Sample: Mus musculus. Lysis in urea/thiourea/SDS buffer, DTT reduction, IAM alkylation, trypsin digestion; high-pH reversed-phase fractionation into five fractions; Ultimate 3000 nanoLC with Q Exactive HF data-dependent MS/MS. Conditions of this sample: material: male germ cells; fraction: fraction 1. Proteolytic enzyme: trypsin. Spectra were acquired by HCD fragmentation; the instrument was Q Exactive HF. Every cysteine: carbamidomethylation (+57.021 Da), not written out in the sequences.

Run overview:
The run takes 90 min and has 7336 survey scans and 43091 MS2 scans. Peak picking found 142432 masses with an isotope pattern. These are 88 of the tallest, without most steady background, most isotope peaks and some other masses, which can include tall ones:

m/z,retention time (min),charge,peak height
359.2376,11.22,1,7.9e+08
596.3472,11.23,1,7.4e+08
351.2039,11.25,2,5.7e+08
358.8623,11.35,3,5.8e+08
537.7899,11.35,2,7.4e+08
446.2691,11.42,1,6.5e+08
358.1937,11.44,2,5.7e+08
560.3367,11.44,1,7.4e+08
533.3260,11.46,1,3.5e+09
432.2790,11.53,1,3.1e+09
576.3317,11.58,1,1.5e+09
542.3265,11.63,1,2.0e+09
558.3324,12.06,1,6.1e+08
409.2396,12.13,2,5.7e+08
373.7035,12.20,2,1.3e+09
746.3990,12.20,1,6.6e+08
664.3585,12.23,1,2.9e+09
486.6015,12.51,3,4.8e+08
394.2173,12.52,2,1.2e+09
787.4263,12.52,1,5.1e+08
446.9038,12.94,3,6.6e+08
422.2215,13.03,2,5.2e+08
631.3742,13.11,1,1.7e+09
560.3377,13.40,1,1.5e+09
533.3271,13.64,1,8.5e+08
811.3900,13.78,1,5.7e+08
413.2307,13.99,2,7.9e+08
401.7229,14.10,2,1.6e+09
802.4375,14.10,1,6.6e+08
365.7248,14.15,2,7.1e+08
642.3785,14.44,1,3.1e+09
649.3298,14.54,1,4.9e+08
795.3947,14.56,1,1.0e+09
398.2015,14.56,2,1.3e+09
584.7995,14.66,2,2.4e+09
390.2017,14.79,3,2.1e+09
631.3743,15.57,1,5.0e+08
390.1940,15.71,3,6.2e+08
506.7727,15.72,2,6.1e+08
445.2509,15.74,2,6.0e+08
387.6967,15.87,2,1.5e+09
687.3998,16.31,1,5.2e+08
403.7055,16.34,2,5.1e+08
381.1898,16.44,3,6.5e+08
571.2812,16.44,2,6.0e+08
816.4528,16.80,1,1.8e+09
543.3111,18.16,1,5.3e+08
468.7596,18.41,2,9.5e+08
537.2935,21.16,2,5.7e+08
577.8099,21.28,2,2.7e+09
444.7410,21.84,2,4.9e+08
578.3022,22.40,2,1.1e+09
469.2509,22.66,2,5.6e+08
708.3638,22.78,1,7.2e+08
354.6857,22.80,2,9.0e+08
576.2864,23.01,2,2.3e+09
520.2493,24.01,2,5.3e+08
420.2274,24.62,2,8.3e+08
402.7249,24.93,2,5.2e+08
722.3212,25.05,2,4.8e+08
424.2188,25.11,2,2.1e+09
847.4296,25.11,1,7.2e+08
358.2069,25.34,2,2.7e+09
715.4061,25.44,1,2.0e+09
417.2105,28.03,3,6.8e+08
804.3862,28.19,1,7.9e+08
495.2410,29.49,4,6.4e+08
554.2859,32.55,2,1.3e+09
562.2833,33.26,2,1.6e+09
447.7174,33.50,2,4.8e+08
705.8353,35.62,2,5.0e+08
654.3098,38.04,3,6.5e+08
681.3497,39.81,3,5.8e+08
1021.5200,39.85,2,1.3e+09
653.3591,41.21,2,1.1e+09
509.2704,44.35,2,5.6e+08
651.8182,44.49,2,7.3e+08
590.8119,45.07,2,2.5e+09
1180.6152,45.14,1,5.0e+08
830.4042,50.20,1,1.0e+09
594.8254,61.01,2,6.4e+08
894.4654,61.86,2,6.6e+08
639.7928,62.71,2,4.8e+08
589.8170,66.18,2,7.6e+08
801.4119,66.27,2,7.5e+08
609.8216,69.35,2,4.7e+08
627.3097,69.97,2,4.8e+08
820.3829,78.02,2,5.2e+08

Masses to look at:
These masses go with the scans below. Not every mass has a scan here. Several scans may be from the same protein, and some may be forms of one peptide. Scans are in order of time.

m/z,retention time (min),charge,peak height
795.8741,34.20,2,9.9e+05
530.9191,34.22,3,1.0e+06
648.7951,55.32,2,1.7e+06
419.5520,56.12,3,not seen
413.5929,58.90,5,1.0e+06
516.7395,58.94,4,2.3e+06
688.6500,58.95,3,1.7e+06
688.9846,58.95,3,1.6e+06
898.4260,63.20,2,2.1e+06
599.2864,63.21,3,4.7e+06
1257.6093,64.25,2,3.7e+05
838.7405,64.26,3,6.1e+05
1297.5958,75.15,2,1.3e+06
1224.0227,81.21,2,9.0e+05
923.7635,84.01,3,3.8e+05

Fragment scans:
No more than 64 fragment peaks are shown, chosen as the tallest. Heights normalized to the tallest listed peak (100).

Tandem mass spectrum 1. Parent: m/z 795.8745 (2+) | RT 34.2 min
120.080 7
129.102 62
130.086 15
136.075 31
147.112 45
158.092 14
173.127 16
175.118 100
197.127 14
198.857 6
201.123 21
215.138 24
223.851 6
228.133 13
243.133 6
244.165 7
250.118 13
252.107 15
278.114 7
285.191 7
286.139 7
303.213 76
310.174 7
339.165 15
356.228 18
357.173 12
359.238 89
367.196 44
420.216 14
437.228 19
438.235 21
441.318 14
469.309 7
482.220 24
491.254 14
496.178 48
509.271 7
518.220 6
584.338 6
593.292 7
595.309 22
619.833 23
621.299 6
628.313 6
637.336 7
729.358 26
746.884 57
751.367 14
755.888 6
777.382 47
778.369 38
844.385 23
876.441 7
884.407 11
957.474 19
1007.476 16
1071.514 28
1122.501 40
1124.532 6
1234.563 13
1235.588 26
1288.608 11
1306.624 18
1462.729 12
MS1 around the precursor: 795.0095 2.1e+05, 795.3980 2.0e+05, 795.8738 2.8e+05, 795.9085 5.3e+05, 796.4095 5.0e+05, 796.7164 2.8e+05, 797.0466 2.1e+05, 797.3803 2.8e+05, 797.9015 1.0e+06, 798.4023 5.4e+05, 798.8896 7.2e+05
Candidates:
#1 ELNYNLDTHASTGR (99%)
What each peak is: 175.12 (y1), 136.08 (immonium Y), 1071.51 (y10), 729.36 (y7), 215.14 (a2), 844.39 (y8), 957.47 (y9), 339.17 (b3-H2O), 158.09 (y1-NH3), 420.22 (y4), 491.25 (y5), 1234.56 (y11), 357.17 (b3), 243.13 (b2), 628.31 (y6)

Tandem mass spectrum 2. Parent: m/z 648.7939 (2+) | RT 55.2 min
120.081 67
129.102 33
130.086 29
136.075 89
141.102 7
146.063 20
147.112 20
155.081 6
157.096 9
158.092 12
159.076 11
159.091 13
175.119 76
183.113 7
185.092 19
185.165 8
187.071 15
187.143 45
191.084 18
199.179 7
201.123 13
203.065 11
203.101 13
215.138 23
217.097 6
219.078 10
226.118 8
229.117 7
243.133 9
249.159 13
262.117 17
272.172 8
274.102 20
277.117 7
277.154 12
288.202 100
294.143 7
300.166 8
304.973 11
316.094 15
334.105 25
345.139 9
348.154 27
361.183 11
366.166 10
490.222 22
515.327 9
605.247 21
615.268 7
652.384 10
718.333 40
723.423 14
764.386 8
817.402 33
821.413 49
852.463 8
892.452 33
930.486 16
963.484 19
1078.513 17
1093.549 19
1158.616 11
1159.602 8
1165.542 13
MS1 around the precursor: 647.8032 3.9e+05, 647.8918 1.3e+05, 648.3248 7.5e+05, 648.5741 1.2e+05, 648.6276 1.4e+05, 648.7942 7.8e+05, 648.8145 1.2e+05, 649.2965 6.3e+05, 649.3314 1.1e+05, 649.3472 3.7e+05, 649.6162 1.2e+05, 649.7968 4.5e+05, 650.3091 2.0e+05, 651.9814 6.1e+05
Candidates:
#1 MSDAAGDFVDIR (99%)
What each peak is: 288.20 (y2), 175.12 (y1), 120.08 (immonium F), 821.41 (y7), 892.45 (y8), 334.11 (b3), 274.10 (int. SDA), 963.48 (y9), 191.08 (a2), 1078.51 (y10), 316.09 (b3-H2O), 1165.54 (y11), 158.09 (y1-NH3), 219.08 (b2), 345.14 (int. SDAA), 764.39 (y6)
Looks chimeric with: TTYLVLDEADR (2+, m/z 648.33): 203.10 (b2), 361.18 (y3), 366.17 (b3), 490.22 (y4), 605.25 (y5), 718.33 (y6), 817.40 (y7), 930.49 (y8), 1093.55 (y9)

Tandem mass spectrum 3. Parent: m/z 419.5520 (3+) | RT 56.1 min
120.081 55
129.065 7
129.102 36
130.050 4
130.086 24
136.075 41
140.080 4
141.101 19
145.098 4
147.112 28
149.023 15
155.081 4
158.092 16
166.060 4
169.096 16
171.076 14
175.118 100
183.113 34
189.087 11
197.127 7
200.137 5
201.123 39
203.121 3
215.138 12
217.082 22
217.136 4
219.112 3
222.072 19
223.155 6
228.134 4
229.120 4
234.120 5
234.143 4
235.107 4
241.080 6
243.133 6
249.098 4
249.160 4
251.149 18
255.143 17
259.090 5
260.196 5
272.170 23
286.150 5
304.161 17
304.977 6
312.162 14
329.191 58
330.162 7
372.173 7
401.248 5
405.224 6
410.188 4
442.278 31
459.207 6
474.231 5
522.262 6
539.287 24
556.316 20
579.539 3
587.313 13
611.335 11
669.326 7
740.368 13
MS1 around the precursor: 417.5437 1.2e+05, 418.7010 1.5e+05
Candidates:
#1 TDLEELNLGPR (99%)
What each peak is: 175.12 (y1), 329.19 (y3), 442.28 (y4), 539.29 (y5-NH3), 272.17 (y2), 217.08 (b2), 556.32 (y5), 255.14 (y2-NH3), 158.09 (y1-NH3), 312.16 (y3-NH3), 189.09 (a2), 330.16 (b3), 372.17 (int. LEE), 459.21 (b4)

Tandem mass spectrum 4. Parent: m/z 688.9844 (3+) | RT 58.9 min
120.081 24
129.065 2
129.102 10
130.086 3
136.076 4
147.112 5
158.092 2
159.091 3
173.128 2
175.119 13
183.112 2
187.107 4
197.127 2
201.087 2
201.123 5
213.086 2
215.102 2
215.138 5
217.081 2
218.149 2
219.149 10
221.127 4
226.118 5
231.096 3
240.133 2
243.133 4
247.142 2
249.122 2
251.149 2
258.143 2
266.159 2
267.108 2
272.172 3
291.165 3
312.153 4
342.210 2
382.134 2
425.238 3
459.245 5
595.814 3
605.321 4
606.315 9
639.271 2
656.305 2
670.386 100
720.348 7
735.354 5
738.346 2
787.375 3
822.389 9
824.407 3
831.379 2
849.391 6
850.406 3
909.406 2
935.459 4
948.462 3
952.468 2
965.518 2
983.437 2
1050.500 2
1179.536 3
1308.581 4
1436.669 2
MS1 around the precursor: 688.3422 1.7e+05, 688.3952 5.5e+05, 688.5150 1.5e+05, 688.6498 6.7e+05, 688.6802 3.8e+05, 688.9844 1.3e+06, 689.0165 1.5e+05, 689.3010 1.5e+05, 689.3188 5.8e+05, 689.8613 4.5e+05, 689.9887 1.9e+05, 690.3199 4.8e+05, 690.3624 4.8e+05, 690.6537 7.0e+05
Candidates:
#1 VFDEHKEEDLSEFFHR as its M+1 isotope (99%)
What each peak is: 120.08 (immonium F), 175.12 (y1), 219.15 (a2), 822.39 (y6), 606.32 (y4), 459.25 (y3), 735.35 (y5), 935.46 (y7), 1308.58 (y10), 1179.54 (y9), 787.38 (y12++), 1436.67 (y11), 909.41 (y14++), 382.13 (int. DEH), 247.14 (b2), 1050.50 (y8), 738.35 (b6-H2O), 158.09 (y1-NH3)

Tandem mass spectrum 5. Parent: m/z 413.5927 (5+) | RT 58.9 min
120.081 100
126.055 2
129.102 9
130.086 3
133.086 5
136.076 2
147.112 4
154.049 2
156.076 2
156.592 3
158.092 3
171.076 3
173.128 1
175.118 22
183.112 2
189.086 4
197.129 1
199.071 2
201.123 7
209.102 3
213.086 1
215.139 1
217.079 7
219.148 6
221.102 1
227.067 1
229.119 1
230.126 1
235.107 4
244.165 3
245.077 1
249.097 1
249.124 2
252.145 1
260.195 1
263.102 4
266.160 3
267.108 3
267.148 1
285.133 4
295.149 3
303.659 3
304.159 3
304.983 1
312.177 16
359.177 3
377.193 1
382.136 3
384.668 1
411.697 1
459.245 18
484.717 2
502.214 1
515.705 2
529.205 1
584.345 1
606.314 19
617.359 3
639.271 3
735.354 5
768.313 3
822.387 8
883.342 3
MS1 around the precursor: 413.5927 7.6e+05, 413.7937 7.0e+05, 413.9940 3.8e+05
Candidates:
#1 VFDEHKEEDLSEFFHR (90%)
What each peak is: 120.08 (immonium F), 175.12 (y1), 606.31 (y4), 459.25 (y3), 312.18 (y2), 822.39 (y6), 217.08 (int. SE), 201.12 (int. LS), 219.15 (a2), 735.35 (y5), 189.09 (int. SE-CO), 235.11 (int. FD-CO), 263.10 (int. FD), 285.13 (int. FH), 267.11 (int. EH), 266.16 (int. HK), 295.15 (y2-NH3), 359.18 (y5-H2O++), 156.59 (y2++), 158.09 (y1-NH3), 303.66 (y4++), 382.14 (int. DEH), 183.11 (int. LS-H2O), 199.07 (int. SE-H2O), 173.13 (int. LS-CO), 411.70 (y6++), 249.10 (int. EH-H2O), 229.12 (int. DL), 230.13 (y3++), 529.21 (int. FDEH), 502.21 (int. KEED), 245.08 (int. DE), 227.07 (int. DE-H2O)

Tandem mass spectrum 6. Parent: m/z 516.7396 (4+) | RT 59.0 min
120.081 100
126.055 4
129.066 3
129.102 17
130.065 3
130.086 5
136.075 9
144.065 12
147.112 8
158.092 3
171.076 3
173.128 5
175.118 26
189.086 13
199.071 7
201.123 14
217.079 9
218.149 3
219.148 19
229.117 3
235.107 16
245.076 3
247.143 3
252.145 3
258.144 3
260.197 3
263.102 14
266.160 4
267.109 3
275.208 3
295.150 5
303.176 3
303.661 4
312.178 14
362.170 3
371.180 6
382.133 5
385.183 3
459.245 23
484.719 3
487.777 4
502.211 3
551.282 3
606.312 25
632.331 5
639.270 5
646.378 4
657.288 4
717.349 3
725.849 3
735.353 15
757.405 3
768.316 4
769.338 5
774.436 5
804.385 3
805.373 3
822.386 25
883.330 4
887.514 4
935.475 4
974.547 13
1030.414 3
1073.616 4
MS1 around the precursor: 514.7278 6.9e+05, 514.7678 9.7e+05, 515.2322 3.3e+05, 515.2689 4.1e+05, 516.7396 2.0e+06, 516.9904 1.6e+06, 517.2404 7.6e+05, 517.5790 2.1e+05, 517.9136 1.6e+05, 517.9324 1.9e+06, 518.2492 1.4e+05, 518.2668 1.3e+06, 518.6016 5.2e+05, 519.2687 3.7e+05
The same neutral mass as scan 5, at another charge and at about the same time. Recurring here: that scan's y1, y2, y3, y4, y4++, y5 and y6.
Candidates:
#1 VFDEHKEEDLSEFFHR (99%)
What each peak is: 120.08 (immonium F), 175.12 (y1), 822.39 (y6), 606.31 (y4), 459.25 (y3), 219.15 (a2), 235.11 (int. FD-CO), 735.35 (y5), 201.12 (int. LS), 312.18 (y2), 263.10 (int. FD), 189.09 (int. SE-CO), 217.08 (int. SE), 199.07 (int. SE-H2O), 173.13 (int. LS-CO), 295.15 (y2-NH3), 382.13 (int. DEH), 303.66 (y4++), 935.48 (y7), 266.16 (int. HK), 245.08 (int. DE), 158.09 (y1-NH3), 229.12 (int. DL), 502.21 (int. KEED), 717.35 (y5-H2O), 267.11 (int. EH), 247.14 (b2), 258.14 (int. KE), 362.17 (b3)

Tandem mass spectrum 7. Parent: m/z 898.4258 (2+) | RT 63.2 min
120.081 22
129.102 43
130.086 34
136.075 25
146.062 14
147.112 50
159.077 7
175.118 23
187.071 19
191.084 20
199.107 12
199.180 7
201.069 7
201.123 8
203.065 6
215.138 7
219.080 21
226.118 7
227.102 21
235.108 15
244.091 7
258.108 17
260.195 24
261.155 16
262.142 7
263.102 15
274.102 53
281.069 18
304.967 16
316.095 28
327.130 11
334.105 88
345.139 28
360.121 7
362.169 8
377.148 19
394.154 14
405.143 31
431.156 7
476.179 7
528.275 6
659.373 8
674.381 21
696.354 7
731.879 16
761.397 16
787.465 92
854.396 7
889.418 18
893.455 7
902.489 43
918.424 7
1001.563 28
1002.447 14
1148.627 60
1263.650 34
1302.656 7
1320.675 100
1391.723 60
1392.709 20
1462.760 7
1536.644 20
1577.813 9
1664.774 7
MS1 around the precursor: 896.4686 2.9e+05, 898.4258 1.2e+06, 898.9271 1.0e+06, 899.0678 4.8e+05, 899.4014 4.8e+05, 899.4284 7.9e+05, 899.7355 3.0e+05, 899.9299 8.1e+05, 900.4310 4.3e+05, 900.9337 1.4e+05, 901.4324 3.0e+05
Relative to scan 2, the neutral mass is about 499.26 Da heavier. Recurring here: scan 2's b2 and b3. Shifted by that mass: scan 2's y1 to 674.38 (y5 here), y2 to 787.47 (y6 here), y6 to 1263.65 (y10 here), y7 to 1320.68 (y11 here), y8 to 1391.72 (y12 here).
Candidates:
#1 MSDAAGDFVDIREEIK (99%)
What each peak is: 1320.68 (y11), 787.47 (y6), 334.11 (b3), 1391.72 (y12), 1148.63 (y9), 274.10 (int. SDA), 147.11 (y1), 902.49 (y7), 129.10 (y1-H2O), 130.09 (y1-NH3), 1263.65 (y10), 405.14 (b4), 316.10 (b3-H2O), 345.14 (int. SDAA), 1001.56 (y8), 260.20 (y2), 120.08 (immonium F), 219.08 (b2), 674.38 (y5), 1536.64 (b14), 191.08 (a2), 187.07 (int. DA), 377.15 (a4), 889.42 (parent-H2O++), 258.11 (int. DAA), 731.88 (y13++), 263.10 (int. DF), 235.11 (int. DF-CO), 362.17 (int. DFV), 1462.76 (y13), 201.07 (b2-H2O), 159.08 (int. DA-CO), 244.09 (int. AGD), 1302.66 (y11-H2O), 696.35 (y12++), 476.18 (b5), 203.07 (int. SD), 528.28 (int. IREE)

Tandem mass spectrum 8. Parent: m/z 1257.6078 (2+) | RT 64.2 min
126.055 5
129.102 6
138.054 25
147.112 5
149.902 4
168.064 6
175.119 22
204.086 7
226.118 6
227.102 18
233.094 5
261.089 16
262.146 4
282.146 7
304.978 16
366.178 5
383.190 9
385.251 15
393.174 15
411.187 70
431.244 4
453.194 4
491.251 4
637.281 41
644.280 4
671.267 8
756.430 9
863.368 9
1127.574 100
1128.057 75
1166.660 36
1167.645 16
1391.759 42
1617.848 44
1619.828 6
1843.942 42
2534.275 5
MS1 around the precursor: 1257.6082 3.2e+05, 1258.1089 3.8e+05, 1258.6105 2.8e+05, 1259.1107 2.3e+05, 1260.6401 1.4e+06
Candidates:
#1 MEPPSEPEPEPQPLAEASAAAPLR (90%)
What each peak is: 1127.57 (y22++), 411.19 (int. EPPS), 1617.85 (y16), 1391.76 (y14), 1843.94 (y18), 637.28 (int. PPSEPE), 1166.66 (y12), 175.12 (y1), 227.10 (int. EP), 261.09 (b2), 385.25 (y3), 756.43 (y8), 671.27 (b6), 282.15 (int. PPS), 226.12 (int. PQ), 233.09 (a2), 453.19 (int. EPEP)

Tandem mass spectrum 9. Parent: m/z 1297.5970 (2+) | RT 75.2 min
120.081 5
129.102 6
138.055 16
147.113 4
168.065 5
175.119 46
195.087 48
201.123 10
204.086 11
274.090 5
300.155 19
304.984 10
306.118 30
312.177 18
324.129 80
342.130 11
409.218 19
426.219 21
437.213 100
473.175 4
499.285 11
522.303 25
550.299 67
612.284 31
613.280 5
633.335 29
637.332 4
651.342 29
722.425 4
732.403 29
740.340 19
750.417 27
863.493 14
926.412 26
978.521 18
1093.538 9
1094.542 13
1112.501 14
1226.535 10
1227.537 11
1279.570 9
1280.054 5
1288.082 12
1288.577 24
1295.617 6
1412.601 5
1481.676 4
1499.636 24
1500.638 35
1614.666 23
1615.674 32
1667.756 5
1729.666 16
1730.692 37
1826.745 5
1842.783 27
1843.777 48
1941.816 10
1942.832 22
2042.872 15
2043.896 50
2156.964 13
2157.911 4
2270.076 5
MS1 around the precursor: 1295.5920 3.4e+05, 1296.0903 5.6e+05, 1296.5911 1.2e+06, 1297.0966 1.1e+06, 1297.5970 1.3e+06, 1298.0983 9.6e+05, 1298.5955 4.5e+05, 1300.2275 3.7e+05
Candidates:
#1 HGELITVLDDSDANWWQGENHR as its M+2 isotope (99%)
What each peak is: 437.21 (b4), 324.13 (b3), 550.30 (b5), 1843.78 (y15 isotope), 195.09 (b2), 175.12 (y1), 1500.64 (y12 isotope), 1615.67 (y13 isotope), 612.28 (y5), 306.12 (b3-H2O), 633.34 (b6-H2O), 651.34 (b6), 732.40 (b7-H2O), 1842.78 (y15), 750.42 (b7), 926.41 (y7), 522.30 (a5), 1499.64 (y12), 1288.58 (parent-NH3++ isotope), 1614.67 (y13), 1942.83 (y16 isotope), 426.22 (y3), 409.22 (a4), 740.34 (y6), 300.16 (int. GEL), 312.18 (y2), 978.52 (b9), 1729.67 (y14), 2042.87 (y17), 1112.50 (y8), 863.49 (b8), 1094.54 (b10 isotope), 1288.08 (parent-NH3++), 1227.54 (y9 isotope), 201.12 (int. TV), 1226.54 (y9), 1941.82 (y16), 1093.54 (b10), 1279.57 (y10-H2O), 1295.62 (b12), 1412.60 (y11)

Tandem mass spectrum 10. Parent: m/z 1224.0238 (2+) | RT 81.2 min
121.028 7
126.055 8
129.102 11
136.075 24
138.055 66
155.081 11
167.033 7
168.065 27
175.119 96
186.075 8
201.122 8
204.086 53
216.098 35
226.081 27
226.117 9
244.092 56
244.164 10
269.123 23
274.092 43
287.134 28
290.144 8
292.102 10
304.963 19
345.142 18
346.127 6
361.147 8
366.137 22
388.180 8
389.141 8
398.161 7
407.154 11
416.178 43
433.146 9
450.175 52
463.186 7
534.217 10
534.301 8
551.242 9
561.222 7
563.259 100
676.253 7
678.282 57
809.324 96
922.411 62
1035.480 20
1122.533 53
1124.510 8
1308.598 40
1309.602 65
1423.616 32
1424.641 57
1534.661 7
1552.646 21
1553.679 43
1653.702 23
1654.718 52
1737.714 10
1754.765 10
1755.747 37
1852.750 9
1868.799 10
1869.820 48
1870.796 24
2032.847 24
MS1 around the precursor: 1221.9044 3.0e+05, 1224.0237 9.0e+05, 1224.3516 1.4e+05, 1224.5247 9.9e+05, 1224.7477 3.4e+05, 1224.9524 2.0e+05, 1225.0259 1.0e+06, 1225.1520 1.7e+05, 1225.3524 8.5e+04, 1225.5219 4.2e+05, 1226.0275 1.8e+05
Candidates:
#1 ATNEYNTTEDWSLIMDICDR (99%)
What each peak is: 563.26 (y4), 175.12 (y1), 809.32 (y6), 922.41 (y7), 678.28 (y5), 244.09 (int. NE), 1122.53 (y9), 450.18 (y3), 416.18 (b4), 1308.60 (y10), 216.10 (int. TN), 1423.62 (y11), 287.13 (b3), 226.08 (int. NE-H2O), 136.08 (immonium Y), 269.12 (b3-H2O), 1653.70 (y13), 1552.65 (y12), 1035.48 (y8), 345.14 (int. TNE), 407.15 (int. NEY), 155.08 (b2-H2O), 1868.80 (y15), 1737.71 (y14-NH3), 1754.77 (y14), 433.15 (y3-NH3), 388.18 (a4), 290.14 (y2), 389.14 (int. DWS), 201.12 (int. SL), 561.22 (b5-H2O), 1534.66 (y12-H2O), 398.16 (b4-H2O), 676.25 (b6-NH3)

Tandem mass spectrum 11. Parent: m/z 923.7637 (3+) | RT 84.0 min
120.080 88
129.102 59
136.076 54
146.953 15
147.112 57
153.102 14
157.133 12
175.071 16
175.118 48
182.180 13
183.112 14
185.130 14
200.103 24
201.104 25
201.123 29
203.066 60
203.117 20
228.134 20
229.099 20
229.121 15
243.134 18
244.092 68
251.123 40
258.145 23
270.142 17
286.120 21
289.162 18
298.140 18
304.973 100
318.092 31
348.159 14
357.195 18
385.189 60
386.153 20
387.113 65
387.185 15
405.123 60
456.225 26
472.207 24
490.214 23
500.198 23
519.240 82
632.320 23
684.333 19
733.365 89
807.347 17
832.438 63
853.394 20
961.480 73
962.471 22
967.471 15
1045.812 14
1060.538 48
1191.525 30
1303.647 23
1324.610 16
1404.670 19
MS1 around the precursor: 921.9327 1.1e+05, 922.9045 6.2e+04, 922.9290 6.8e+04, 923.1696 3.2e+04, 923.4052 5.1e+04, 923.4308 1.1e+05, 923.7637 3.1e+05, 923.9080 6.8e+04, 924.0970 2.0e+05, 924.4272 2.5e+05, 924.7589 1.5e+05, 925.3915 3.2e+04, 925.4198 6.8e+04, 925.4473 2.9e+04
Candidates:
#1 SDDSLPMGVAIDYTNEVEVTINEEK as its M+1 isotope (99%)
What each peak is: 733.37 (y6), 519.24 (y4), 961.48 (y8), 244.09 (int. NE), 387.11 (b4-H2O), 832.44 (y7), 203.07 (b2), 405.12 (b4), 385.19 (int. PMGV), 129.10 (y1-H2O), 147.11 (y1), 136.08 (immonium Y), 1060.54 (y9), 318.09 (b3), 201.12 (int. SL), 456.23 (int. PMGVA), 201.10 (int. PM-CO), 258.15 (y2-H2O), 500.20 (b5-H2O), 1303.65 (y11), 632.32 (y5), 286.12 (int. PMG), 229.10 (int. PM), 228.13 (int. IN), 1404.67 (y12), 175.07 (a2), 387.19 (y3-H2O), 183.11 (int. SL-H2O)

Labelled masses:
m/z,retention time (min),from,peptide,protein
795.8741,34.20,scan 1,ELNYNLDTHASTGR,Diaph3
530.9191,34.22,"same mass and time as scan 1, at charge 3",ELNYNLDTHASTGR,Diaph3
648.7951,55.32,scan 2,MSDAAGDFVDIR,Uri1
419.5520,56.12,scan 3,TDLEELNLGPR,Arfip1
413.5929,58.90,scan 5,VFDEHKEEDLSEFFHR,Diaph3
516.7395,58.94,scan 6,VFDEHKEEDLSEFFHR,Diaph3
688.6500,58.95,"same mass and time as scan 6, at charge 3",VFDEHKEEDLSEFFHR,Diaph3
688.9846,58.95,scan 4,VFDEHKEEDLSEFFHR as its M+1 isotope,Diaph3
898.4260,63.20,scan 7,MSDAAGDFVDIREEIK,Uri1
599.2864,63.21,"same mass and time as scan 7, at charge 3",MSDAAGDFVDIREEIK,Uri1
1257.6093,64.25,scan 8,MEPPSEPEPEPQPLAEASAAAPLR,Uri1
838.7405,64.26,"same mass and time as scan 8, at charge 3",MEPPSEPEPEPQPLAEASAAAPLR,Uri1
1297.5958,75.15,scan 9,HGELITVLDDSDANWWQGENHR as its M+2 isotope,Stam2
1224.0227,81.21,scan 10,ATNEYNTTEDWSLIMDICDR,Stam2
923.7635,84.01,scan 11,SDDSLPMGVAIDYTNEVEVTINEEK as its M+1 isotope,Nup214

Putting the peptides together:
- Scans 1, 4, 5 and 6: 2 peptides of Protein diaphanous homolog 3 (Diaph3, Q9Z207). These scans cover residues 370-385 and 1114-1127 of its 1171 residues.
- Scans 2, 7 and 8: 3 peptides of Unconventional prefoldin RPB5 interactor (Uri1, Q3TLD5). These scans cover residues 1-24 and 149-164 of its 531 residues.
- Scans 9 and 10: 2 peptides of Signal transducing adapter molecule 2 (Stam2, O88811). These scans cover residues 16-35 and 225-246 of its 523 residues.